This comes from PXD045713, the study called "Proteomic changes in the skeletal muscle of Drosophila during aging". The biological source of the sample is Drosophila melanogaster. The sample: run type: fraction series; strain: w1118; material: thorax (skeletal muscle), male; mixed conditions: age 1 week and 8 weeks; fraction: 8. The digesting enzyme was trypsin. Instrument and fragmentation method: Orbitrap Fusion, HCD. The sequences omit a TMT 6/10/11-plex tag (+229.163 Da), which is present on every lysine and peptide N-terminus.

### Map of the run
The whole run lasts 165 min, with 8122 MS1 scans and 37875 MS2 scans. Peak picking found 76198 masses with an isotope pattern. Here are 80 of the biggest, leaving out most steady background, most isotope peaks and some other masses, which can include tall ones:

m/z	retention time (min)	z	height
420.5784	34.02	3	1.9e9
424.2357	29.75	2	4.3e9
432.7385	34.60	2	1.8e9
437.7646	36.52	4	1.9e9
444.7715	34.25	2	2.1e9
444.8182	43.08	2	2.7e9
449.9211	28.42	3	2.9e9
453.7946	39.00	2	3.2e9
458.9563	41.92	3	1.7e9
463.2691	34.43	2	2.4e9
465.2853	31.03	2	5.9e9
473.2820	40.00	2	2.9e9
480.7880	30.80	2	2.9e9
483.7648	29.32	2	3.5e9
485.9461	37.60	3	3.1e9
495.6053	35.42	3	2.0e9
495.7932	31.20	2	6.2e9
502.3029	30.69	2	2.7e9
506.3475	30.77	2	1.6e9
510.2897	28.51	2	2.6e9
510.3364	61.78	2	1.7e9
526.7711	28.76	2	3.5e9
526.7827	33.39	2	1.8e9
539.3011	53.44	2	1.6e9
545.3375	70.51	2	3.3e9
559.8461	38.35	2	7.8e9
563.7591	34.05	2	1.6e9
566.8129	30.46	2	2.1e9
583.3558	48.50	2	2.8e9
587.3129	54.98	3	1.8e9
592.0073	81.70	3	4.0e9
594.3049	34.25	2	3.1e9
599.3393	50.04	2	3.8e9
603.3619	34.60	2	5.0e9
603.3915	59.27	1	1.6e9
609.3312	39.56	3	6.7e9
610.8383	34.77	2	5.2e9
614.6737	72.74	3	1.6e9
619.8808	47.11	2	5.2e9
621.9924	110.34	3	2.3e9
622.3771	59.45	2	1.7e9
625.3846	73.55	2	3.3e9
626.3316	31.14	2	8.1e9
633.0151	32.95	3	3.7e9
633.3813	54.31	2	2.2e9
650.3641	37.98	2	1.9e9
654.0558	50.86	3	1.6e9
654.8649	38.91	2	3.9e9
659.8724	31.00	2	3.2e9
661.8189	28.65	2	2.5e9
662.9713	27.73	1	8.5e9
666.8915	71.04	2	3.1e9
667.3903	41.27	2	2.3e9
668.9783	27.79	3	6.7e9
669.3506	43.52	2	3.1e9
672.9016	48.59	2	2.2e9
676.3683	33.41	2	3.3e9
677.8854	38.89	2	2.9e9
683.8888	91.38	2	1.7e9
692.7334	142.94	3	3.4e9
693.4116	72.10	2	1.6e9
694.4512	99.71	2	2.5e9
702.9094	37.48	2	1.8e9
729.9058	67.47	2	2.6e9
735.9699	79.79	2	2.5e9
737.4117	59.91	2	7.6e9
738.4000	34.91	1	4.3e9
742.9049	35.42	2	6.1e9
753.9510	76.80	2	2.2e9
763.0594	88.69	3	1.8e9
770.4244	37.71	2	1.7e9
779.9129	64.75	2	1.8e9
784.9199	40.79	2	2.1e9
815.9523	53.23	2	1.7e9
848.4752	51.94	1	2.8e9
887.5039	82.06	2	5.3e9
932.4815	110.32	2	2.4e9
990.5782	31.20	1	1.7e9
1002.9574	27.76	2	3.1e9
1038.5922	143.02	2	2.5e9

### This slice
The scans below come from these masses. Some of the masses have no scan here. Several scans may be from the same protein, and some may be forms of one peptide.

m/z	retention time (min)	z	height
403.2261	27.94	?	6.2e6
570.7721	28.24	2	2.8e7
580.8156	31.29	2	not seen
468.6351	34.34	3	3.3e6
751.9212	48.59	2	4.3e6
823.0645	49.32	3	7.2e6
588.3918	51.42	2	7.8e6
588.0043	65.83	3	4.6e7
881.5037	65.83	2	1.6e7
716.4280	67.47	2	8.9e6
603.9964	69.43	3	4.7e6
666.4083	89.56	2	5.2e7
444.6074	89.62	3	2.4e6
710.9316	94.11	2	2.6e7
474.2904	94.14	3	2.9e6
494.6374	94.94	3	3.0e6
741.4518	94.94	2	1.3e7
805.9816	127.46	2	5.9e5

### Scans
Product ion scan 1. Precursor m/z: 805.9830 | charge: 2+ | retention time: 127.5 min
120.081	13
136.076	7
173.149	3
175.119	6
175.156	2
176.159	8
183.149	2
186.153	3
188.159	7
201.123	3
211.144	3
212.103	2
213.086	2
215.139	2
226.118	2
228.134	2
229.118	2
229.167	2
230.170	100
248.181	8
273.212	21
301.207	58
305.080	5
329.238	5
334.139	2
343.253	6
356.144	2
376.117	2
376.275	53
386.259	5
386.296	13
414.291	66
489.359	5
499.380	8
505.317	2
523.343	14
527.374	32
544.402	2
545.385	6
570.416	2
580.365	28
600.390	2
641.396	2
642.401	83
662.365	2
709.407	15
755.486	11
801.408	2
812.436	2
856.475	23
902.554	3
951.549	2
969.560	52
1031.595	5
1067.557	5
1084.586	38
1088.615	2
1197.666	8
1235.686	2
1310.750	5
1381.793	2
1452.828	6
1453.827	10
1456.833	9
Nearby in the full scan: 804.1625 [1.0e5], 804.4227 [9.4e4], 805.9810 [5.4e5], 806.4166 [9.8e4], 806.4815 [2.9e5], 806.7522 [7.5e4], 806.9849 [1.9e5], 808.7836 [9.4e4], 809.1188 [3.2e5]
Assignments: 376.275 [y1], 523.343 [y2], 580.365 [y3], 709.407 [y4], 856.475 [y5], 969.560 [y6], 1084.586 [y7], 1197.666 [y8], 1310.750 [y9], 301.207 [b1], 414.291 [b2], 527.374 [b3], 642.401 [b4], 755.486 [b5], 902.554 [b6], 1031.595 [b7], 1088.615 [b8], 1235.686 [b9], 951.549 [y6-H2O], 1067.557 [y7-NH3], 273.212 [a1], 386.296 [a2], 499.380 [a3], 201.123 [internal-ID-CO], 229.118 [internal-ID], 334.139 [internal-FEG], 120.081 [imm. F], 230.170 [tag ion]
Candidate peptides:
  ALIDLFEGFK (confidence 99%)

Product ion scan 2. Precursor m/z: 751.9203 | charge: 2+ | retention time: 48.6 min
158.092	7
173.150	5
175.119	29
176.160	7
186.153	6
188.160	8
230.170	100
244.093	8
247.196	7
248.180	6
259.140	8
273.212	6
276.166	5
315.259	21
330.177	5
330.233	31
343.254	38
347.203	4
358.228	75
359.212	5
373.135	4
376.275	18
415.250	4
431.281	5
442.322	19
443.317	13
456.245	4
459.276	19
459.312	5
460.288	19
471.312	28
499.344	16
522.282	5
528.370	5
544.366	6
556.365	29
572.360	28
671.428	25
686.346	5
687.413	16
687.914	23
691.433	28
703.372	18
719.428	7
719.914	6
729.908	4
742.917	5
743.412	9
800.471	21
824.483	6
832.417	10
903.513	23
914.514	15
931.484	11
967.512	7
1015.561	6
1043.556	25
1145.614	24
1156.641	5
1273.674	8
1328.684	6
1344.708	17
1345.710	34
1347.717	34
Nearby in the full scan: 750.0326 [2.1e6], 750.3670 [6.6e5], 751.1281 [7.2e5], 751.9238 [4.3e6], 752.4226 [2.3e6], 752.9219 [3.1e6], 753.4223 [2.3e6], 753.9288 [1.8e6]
Assignments: 175.119 [y1], 276.166 [y2], 347.203 [y3], 460.288 [y4], 703.372 [y6], 832.417 [y7], 931.484 [y8], 1145.614 [y10], 358.228 [b1], 459.276 [b2], 572.360 [b3], 671.428 [b4], 800.471 [b5], 914.514 [b6], 1043.556 [b7], 1156.641 [b8], 158.092 [y1-NH3], 259.140 [y2-NH3], 330.177 [y3-NH3], 686.346 [y6-NH3], 330.233 [a1], 431.281 [a2], 544.366 [a3], 1015.561 [a7], 742.917 [p-H2O^2+], 743.412 [p-NH3^2+], 244.093 [internal-EN], 373.135 [internal-ENE], 456.245 [internal-LVEN], 230.170 [tag ion]
Candidate peptides:
  QTLVENELATR (confidence 99%)

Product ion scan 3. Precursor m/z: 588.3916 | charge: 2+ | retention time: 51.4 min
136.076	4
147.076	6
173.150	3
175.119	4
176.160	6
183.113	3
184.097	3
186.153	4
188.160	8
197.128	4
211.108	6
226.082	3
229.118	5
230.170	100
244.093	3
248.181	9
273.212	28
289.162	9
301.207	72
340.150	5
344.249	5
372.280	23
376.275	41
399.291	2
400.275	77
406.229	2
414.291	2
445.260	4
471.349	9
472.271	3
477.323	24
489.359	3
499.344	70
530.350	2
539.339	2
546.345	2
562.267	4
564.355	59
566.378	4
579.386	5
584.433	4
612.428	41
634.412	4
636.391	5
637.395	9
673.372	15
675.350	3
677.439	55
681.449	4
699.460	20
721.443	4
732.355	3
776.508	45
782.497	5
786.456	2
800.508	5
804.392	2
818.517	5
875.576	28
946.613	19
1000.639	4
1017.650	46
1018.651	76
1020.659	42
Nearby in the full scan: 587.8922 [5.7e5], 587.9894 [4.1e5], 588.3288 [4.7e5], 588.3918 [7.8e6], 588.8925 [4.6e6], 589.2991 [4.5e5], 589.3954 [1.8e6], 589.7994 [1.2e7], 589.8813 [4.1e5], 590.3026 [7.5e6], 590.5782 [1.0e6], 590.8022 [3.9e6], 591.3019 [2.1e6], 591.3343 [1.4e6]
Assignments: 376.275 [y1], 477.323 [y2], 564.355 [y3], 677.439 [y4], 776.508 [y5], 875.576 [y6], 301.207 [b1], 400.275 [b2], 499.344 [b3], 612.428 [b4], 699.460 [b5], 800.508 [b6], 546.345 [y3-H2O], 681.449 [b5-H2O], 782.497 [b6-H2O], 273.212 [a1], 372.280 [a2], 471.349 [a3], 584.433 [a4], 579.386 [p-H2O^2+], 230.170 [tag ion]
Candidate peptides:
  AVVLSTK (confidence 99%)

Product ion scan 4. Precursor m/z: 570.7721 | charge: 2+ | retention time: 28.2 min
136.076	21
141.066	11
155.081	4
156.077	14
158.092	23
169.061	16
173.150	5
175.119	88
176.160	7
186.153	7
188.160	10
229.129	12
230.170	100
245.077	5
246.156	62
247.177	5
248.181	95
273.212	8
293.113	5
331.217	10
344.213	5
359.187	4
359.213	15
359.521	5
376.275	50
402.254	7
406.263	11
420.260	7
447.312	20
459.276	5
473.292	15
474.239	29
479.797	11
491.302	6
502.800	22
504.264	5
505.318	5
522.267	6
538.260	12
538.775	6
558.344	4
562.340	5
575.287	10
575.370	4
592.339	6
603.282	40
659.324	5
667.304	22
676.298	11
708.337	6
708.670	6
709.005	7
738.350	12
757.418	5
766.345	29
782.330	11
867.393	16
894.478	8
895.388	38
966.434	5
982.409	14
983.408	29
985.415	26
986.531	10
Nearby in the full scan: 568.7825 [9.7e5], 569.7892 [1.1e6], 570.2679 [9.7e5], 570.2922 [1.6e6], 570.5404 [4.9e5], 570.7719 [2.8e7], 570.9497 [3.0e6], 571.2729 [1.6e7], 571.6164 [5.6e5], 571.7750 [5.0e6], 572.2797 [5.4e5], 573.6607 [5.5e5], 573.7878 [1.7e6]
Assignments: 175.119 [y1], 246.156 [y2], 538.260 [y4], 667.304 [y5], 782.330 [y6], 359.213 [b1], 474.239 [b2], 603.282 [b3], 766.345 [b4], 895.388 [b5], 158.092 [y1-NH3], 229.129 [y2-NH3], 331.217 [a1], 575.287 [a3], 738.350 [a4], 867.393 [a5], 136.076 [imm. Y], 230.170 [tag ion]
Candidate peptides:
  EDEYEAR (confidence 99%)

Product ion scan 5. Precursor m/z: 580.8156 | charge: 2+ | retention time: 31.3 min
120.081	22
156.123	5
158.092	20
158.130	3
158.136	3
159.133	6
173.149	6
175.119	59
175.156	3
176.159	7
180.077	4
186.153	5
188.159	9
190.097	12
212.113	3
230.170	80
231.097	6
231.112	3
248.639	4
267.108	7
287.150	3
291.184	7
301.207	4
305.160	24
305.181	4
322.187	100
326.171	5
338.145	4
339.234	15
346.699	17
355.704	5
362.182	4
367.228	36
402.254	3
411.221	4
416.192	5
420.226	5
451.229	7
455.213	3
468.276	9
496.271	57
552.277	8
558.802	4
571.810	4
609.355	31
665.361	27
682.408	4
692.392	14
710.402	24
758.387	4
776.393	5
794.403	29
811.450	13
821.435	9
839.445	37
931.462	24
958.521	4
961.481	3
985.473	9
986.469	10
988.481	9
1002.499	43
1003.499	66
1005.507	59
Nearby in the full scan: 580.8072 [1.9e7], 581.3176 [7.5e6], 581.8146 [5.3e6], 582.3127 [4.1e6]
Assignments: 175.119 [y1], 322.187 [y2], 451.229 [y3], 552.277 [y4], 665.361 [y5], 794.403 [y6], 367.228 [b1], 496.271 [b2], 609.355 [b3], 710.402 [b4], 355.704 [b4^2+], 839.445 [b5], 420.226 [b5^2+], 158.092 [y1-NH3], 305.160 [y2-NH3], 776.393 [y6-H2O], 692.392 [b4-H2O], 346.699 [b4-H2O^2+], 821.435 [b5-H2O], 411.221 [b5-H2O^2+], 339.234 [a1], 468.276 [a2], 682.408 [a4], 811.450 [a5], 571.810 [p-H2O^2+], 231.097 [internal-TE], 120.081 [imm. F], 230.170 [tag ion]
Candidate peptides:
  HELTEFR (confidence 99%)

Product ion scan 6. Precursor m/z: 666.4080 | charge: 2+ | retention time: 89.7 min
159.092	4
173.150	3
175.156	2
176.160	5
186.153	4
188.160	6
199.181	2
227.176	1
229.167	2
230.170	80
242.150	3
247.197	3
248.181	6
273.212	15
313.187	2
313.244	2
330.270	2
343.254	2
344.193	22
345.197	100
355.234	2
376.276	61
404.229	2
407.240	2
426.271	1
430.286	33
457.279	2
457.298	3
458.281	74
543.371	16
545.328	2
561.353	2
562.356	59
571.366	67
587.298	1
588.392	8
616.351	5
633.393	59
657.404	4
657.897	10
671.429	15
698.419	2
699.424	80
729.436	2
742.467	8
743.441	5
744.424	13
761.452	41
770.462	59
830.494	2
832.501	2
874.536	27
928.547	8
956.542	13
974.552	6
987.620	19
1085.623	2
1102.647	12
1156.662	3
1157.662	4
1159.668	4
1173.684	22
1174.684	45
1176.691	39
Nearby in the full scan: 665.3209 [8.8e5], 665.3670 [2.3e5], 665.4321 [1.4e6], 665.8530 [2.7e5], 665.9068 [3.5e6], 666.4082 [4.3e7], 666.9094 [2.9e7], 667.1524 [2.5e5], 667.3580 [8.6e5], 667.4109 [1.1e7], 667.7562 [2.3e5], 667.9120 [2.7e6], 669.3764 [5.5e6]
Assignments: 376.276 [y1], 562.356 [y2], 633.393 [y3], 761.452 [y4], 874.536 [y5], 987.620 [y6], 345.197 [b1], 458.281 [b2], 571.366 [b3], 699.424 [b4], 770.462 [b5], 956.542 [b6], 545.328 [y2-NH3], 743.441 [y4-H2O], 744.424 [y4-NH3], 430.286 [a2], 543.371 [a3], 671.429 [a4], 742.467 [a5], 928.547 [a6], 657.404 [p-H2O^2+], 657.897 [p-NH3^2+], 199.181 [internal-LL-CO], 227.176 [internal-LL], 242.150 [internal-LQ], 313.187 [internal-LQA], 355.234 [internal-LLQ], 426.271 [internal-LLQA], 159.092 [imm. W], 230.170 [tag ion]
Candidate peptides:
  DLLQAWK (confidence 99%)

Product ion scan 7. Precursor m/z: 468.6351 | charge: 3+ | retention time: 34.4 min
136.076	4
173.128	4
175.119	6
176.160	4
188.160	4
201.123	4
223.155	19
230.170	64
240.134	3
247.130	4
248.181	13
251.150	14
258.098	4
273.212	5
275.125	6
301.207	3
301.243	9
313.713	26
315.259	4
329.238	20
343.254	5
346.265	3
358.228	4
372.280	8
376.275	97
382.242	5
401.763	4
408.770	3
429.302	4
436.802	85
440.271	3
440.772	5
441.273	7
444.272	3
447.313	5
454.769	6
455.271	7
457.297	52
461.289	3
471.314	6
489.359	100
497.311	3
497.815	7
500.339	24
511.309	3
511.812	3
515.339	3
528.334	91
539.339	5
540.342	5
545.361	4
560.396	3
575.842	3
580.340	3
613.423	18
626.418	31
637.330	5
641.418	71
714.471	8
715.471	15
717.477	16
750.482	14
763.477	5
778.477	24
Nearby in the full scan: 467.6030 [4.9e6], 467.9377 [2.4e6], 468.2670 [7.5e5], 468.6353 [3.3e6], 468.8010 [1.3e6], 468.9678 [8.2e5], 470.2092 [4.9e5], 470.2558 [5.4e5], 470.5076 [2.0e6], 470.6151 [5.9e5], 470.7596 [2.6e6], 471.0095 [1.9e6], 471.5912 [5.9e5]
Assignments: 376.275 [y1], 489.359 [y2], 626.418 [y3], 313.713 [y3^2+], 763.477 [y4], 382.242 [y4^2+], 329.238 [b1], 457.297 [b2], 528.334 [b3], 641.418 [b4], 778.477 [b5], 440.271 [b2-NH3], 511.309 [b3-NH3], 301.243 [a1], 429.302 [a2], 500.339 [a3], 613.423 [a4], 750.482 [a5], 223.155 [internal-LH-CO], 247.130 [internal-HH-CO], 251.150 [internal-LH], 275.125 [internal-HH], 230.170 [tag ion]
Candidate peptides:
  VQALHHLK (confidence 98%)

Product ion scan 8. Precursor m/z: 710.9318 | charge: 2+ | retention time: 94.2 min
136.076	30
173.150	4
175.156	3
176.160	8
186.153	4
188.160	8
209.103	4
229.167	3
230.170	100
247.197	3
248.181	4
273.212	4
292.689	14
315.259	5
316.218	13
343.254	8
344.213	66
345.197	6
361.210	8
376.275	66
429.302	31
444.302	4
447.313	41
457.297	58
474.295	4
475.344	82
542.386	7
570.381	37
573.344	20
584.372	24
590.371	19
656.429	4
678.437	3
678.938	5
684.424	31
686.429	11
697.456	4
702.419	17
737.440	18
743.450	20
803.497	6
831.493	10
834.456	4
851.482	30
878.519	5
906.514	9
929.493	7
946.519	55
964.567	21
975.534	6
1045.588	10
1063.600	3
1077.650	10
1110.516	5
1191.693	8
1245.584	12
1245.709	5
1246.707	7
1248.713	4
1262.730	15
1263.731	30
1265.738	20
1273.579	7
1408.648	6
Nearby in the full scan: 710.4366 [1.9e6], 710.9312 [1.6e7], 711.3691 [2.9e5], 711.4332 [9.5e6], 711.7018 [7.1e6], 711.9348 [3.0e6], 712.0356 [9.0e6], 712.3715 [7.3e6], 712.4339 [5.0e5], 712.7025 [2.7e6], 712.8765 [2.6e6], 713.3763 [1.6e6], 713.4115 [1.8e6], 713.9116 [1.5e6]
Assignments: 376.275 [y1], 475.344 [y2], 590.371 [y3], 737.440 [y4], 851.482 [y5], 964.567 [y6], 1077.650 [y7], 344.213 [b1], 457.297 [b2], 570.381 [b3], 684.424 [b4], 831.493 [b5], 946.519 [b6], 1045.588 [b7], 573.344 [y3-NH3], 834.456 [y5-NH3], 929.493 [b6-NH3], 316.218 [a1], 429.302 [a2], 542.386 [a3], 656.429 [a4], 803.497 [a5], 702.419 [p-NH3^2+], 230.170 [tag ion]
Candidate peptides:
  NLLNFDVK (confidence 98%)

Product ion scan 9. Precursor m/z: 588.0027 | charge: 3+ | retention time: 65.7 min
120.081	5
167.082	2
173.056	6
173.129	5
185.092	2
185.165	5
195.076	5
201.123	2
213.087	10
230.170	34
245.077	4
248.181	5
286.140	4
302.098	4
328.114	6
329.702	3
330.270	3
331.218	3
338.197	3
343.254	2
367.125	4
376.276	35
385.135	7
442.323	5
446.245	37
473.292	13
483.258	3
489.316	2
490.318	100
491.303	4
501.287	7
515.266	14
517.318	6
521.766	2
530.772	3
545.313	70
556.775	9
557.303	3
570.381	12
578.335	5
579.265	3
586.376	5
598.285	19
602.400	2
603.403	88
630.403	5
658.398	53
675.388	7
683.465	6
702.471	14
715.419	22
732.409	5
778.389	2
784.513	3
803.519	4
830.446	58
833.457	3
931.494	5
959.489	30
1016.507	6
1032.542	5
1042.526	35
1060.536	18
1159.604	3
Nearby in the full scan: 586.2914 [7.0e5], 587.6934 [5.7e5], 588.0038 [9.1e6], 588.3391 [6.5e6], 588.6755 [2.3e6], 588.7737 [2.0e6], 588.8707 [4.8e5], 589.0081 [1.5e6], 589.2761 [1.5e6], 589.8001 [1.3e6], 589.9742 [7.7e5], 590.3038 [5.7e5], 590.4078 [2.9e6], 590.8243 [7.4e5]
Assignments: 376.276 [y1], 490.318 [y2], 603.403 [y3], 702.471 [y4], 803.519 [y5], 331.218 [b1], 446.245 [b2], 545.313 [b3], 658.398 [b4], 715.419 [b5], 830.446 [b6], 959.489 [b7], 1060.536 [b8], 1159.604 [b9], 473.292 [y2-NH3], 586.376 [y3-NH3], 1042.526 [b8-H2O], 517.318 [a3], 630.403 [a4], 931.494 [a7], 1032.542 [a8], 173.056 [internal-GD], 173.129 [internal-TV-CO], 201.123 [internal-TV], 245.077 [internal-DE], 286.140 [internal-IGD], 302.098 [internal-GDE], 230.170 [tag ion]
Candidate peptides:
  TDVIGDETVINK (confidence 99%)

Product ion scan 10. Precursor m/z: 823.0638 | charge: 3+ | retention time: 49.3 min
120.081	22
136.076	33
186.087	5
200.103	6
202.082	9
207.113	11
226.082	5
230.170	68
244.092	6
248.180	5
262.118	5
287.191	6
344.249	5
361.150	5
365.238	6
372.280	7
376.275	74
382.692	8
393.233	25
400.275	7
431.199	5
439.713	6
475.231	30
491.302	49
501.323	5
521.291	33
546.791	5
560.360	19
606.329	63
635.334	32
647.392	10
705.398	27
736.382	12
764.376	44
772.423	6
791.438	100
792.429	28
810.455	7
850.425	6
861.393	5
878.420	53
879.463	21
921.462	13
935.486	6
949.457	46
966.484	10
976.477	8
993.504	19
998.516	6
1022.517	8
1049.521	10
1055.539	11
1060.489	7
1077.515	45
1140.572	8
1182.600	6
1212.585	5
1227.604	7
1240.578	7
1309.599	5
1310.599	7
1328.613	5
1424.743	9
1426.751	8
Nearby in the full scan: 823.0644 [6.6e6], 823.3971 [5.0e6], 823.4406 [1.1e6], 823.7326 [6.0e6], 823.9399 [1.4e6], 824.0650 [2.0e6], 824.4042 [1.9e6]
Assignments: 376.275 [y1], 491.302 [y2], 606.329 [y3], 705.398 [y4], 792.429 [y5], 879.463 [y6], 993.504 [y7], 1140.572 [y8], 1227.604 [y9], 393.233 [b1], 521.291 [b2], 635.334 [b3], 764.376 [b4], 878.420 [b5], 949.457 [b6], 1077.515 [b7], 1240.578 [b8], 976.477 [y7-NH3], 861.393 [b5-NH3], 1060.489 [b7-NH3], 1309.599 [b9-H2O], 365.238 [a1], 736.382 [a4], 850.425 [a5], 921.462 [a6], 1049.521 [a7], 1212.585 [a8], 186.087 [internal-NA], 200.103 [internal-AQ], 202.082 [internal-NS], 226.082 [internal-NE-H2O], 244.092 [internal-NE], 262.118 [internal-FN], 120.081 [imm. F], 136.076 [imm. Y], 230.170 [tag ion], 1310.599 [b9-H2O 13C]
Candidate peptides:
  YQNENAQYSFNSSVDDK (confidence 99%)

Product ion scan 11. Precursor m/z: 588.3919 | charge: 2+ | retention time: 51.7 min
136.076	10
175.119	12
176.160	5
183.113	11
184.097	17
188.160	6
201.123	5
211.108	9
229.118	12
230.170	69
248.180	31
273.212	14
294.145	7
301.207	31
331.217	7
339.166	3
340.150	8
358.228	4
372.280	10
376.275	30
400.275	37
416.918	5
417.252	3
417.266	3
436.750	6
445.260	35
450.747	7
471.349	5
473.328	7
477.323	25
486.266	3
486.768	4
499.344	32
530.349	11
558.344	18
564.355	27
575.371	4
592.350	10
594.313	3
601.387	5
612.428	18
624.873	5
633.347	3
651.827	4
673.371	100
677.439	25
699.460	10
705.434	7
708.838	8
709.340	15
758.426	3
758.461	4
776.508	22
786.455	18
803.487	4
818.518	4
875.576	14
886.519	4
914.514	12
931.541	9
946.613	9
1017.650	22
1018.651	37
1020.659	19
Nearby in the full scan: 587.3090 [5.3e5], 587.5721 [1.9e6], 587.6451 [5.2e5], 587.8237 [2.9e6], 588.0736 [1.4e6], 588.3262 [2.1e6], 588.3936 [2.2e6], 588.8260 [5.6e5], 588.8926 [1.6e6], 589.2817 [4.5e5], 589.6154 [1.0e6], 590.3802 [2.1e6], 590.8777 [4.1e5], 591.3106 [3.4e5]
Same precursor as scan 3 and at about the same time. The peaks in common include scan 3's b4, b5, y1, y2, y3, y4, y5 and y6.
Assignments: 376.275 [y1], 477.323 [y2], 564.355 [y3], 677.439 [y4], 776.508 [y5], 875.576 [y6], 301.207 [b1], 400.275 [b2], 499.344 [b3], 612.428 [b4], 699.460 [b5], 273.212 [a1], 372.280 [a2], 471.349 [a3], 230.170 [tag ion]
Candidate peptides:
  AVVLSTK (confidence 99%)

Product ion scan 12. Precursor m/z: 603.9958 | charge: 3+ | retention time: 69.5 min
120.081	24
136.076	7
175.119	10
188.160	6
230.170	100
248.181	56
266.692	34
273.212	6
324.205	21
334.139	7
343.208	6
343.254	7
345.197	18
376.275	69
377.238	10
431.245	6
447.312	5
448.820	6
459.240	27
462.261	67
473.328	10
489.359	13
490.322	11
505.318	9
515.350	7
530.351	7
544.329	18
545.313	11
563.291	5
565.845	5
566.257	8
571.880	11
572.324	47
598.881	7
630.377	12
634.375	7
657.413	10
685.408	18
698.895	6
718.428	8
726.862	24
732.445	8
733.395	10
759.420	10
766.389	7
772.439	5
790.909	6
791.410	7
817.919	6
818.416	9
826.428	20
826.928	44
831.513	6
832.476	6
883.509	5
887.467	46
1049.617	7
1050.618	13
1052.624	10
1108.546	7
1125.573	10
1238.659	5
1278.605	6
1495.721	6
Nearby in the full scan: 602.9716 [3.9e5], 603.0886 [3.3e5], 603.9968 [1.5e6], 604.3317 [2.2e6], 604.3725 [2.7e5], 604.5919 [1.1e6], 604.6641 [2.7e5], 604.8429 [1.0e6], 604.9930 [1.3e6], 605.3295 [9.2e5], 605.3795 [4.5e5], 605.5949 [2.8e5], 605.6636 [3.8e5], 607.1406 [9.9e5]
Assignments: 376.275 [y1], 266.692 [y2^2+], 324.205 [y3^2+], 462.261 [y5^2+], 1125.573 [y7], 563.291 [y7^2+], 1238.659 [y8], 733.395 [y10^2+], 345.197 [b1], 459.240 [b2], 572.324 [b3], 685.408 [b4], 772.439 [b5], 887.467 [b6], 1278.605 [b9], 515.350 [y2-NH3], 630.377 [y3-NH3], 759.420 [y4-NH3], 1108.546 [y7-NH3], 431.245 [a2], 544.329 [a3], 657.413 [a4], 120.081 [imm. F], 230.170 [tag ion]
Candidate peptides:
  DNLISDFEDRK (confidence 99%)

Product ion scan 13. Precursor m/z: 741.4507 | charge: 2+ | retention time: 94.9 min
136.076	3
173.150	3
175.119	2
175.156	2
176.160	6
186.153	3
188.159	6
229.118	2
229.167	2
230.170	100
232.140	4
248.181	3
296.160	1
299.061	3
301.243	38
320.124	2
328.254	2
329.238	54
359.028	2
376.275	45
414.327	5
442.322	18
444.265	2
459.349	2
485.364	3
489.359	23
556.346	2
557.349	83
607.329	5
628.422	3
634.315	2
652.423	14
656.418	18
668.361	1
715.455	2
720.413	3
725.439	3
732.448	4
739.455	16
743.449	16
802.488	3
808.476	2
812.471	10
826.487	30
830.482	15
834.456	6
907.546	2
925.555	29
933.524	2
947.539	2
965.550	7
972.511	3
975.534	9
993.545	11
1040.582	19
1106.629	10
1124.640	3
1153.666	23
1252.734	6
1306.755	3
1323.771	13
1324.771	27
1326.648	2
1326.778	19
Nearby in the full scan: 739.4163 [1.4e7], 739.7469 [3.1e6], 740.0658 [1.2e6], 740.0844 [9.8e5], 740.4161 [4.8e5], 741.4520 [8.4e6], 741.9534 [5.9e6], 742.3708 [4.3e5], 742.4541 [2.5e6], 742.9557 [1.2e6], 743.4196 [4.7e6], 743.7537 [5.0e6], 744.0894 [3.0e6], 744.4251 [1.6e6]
Assignments: 376.275 [y1], 489.359 [y2], 652.423 [y3], 739.455 [y4], 826.487 [y5], 925.555 [y6], 1040.582 [y7], 1153.666 [y8], 329.238 [b1], 442.322 [b2], 557.349 [b3], 656.418 [b4], 743.449 [b5], 830.482 [b6], 993.545 [b7], 1106.629 [b8], 808.476 [y5-H2O], 907.546 [y6-H2O], 725.439 [b5-H2O], 812.471 [b6-H2O], 975.534 [b7-H2O], 301.243 [a1], 414.327 [a2], 628.422 [a4], 715.455 [a5], 802.488 [a6], 965.550 [a7], 732.448 [p-H2O^2+], 229.118 [internal-ID], 136.076 [imm. Y], 230.170 [tag ion]
Candidate peptides:
  VIDVSSYLK (confidence 99%)

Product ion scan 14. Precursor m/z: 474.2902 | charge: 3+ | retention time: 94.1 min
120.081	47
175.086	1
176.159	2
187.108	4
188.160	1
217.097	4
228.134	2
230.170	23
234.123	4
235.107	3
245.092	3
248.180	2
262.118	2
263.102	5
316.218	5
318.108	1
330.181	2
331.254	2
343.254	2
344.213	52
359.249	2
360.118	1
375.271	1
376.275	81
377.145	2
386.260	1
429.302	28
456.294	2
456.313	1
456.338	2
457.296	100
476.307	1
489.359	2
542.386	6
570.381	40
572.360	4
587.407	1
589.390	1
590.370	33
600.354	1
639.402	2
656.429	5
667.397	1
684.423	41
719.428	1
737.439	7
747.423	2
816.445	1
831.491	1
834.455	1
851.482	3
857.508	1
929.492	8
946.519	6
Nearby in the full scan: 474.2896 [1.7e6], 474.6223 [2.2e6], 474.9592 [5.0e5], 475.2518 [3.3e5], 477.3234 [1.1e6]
The same neutral mass as scan 8, at another charge and at about the same time. The peaks in common include scan 8's b3, b4, b5, b6, y1, y3, y4 and y5.
Assignments: 376.275 [y1], 590.370 [y3], 737.439 [y4], 851.482 [y5], 344.213 [b1], 457.296 [b2], 570.381 [b3], 684.423 [b4], 831.491 [b5], 946.519 [b6], 359.249 [y1-NH3], 572.360 [y3-H2O], 719.428 [y4-H2O], 834.455 [y5-NH3], 667.397 [b4-NH3], 929.492 [b6-NH3], 316.218 [a1], 429.302 [a2], 542.386 [a3], 656.429 [a4], 228.134 [internal-LN], 234.123 [internal-NF-CO], 235.107 [internal-FD-CO], 262.118 [internal-NF], 263.102 [internal-FD], 377.145 [internal-NFD], 120.081 [imm. F], 230.170 [tag ion]
Candidate peptides:
  NLLNFDVK (confidence 98%)

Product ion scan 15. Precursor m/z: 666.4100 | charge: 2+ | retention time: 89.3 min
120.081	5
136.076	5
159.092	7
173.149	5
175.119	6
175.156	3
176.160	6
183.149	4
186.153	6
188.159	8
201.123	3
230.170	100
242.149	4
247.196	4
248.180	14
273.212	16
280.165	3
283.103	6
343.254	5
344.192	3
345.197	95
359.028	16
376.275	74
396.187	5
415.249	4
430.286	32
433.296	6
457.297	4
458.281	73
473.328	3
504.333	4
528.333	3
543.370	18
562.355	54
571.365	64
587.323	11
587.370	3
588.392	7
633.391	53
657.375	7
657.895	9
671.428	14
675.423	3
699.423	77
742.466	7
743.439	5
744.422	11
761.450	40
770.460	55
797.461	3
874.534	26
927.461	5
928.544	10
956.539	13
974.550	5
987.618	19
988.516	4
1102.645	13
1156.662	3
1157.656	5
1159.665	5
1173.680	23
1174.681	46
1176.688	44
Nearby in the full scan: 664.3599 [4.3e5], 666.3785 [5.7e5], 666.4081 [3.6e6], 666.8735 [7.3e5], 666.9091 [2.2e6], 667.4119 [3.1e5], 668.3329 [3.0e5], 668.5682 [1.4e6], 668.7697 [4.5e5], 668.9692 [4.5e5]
The same precursor as scan 6 and at about the same time. Recurring here: that scan's b5, b6, y1, y2, y3, y4, y5 and y6.
Assignments: 376.275 [y1], 562.355 [y2], 633.391 [y3], 761.450 [y4], 874.534 [y5], 987.618 [y6], 345.197 [b1], 458.281 [b2], 571.365 [b3], 699.423 [b4], 770.460 [b5], 956.539 [b6], 743.439 [y4-H2O], 744.422 [y4-NH3], 430.286 [a2], 543.370 [a3], 671.428 [a4], 742.466 [a5], 928.544 [a6], 657.895 [p-NH3^2+], 242.149 [internal-LQ], 159.092 [imm. W], 230.170 [tag ion]
Candidate peptides:
  DLLQAWK (confidence 99%)

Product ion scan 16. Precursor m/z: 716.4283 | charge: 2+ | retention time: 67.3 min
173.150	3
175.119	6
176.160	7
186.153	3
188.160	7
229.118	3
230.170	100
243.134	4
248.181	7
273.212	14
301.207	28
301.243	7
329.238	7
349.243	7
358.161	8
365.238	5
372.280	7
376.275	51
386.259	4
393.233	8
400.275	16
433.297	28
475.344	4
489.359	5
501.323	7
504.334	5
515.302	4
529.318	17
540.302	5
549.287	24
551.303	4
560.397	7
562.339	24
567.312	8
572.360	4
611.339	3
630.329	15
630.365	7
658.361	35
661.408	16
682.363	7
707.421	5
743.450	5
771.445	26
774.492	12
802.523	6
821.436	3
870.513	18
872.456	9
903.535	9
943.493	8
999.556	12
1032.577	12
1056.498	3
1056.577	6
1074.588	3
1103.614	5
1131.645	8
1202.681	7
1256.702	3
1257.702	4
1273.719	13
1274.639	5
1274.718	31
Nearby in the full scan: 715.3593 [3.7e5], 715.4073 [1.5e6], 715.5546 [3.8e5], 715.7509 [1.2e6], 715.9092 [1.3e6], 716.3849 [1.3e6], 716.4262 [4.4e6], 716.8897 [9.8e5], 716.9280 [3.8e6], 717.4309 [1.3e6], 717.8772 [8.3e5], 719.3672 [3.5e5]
Assignments: 376.275 [y1], 433.297 [y2], 562.339 [y3], 661.408 [y4], 774.492 [y5], 903.535 [y6], 1032.577 [y7], 1131.645 [y8], 301.207 [b1], 400.275 [b2], 529.318 [b3], 658.361 [b4], 771.445 [b5], 870.513 [b6], 999.556 [b7], 1056.577 [b8], 273.212 [a1], 372.280 [a2], 501.323 [a3], 630.365 [a4], 743.450 [a5], 707.421 [p-H2O^2+], 229.118 [internal-VE], 243.134 [internal-EL], 358.161 [internal-VEE], 230.170 [tag ion]
Candidate peptides:
  AVEELVEGK (confidence 99%)

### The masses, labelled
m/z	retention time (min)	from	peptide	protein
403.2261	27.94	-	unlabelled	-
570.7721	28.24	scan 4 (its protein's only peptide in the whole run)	EDEYEAR	Src42A (rests on one peptide)
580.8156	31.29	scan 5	HELTEFR	Chc
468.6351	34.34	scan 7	VQALHHLK	Apoltp
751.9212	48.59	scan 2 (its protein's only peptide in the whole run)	QTLVENELATR	cnn (rests on one peptide)
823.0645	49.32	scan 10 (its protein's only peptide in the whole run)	YQNENAQYSFNSSVDDK	Cpr51A (rests on one peptide)
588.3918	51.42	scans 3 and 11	AVVLSTK	Apoltp
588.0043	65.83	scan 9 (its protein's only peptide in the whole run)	TDVIGDETVINK	CSN6 (rests on one peptide)
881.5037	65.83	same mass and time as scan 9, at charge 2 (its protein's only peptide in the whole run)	TDVIGDETVINK	CSN6 (rests on one peptide)
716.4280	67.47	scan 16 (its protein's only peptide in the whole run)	AVEELVEGK	Uncharacterized protein, isoform G (A0A0B4KFY8) (rests on one peptide)
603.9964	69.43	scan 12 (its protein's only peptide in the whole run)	DNLISDFEDRK	RE74901p (Q8MS11) (rests on one peptide)
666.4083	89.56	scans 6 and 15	DLLQAWK	eIF3m
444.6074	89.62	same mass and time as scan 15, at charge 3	DLLQAWK	eIF3m
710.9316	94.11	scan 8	NLLNFDVK	Apoltp
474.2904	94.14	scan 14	NLLNFDVK	Apoltp
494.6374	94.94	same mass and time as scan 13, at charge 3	VIDVSSYLK	Apoltp
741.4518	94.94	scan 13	VIDVSSYLK	Apoltp
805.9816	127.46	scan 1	ALIDLFEGFK	Chc

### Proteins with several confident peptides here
- Scans 1 and 5: 2 peptides of Clathrin heavy chain (Chc, P29742). These scans cover residues 698-707 and 1503-1509 of its 1678 residues.
- Scans 3, 7, 8, 11, 13 and 14: 4 peptides of Apolipoprotein lipid transfer particle (Apoltp, Q7KTG2). These scans cover residues 1462-1469, 1892-1899, 2947-2953 and 3270-3278 of its 4333 residues.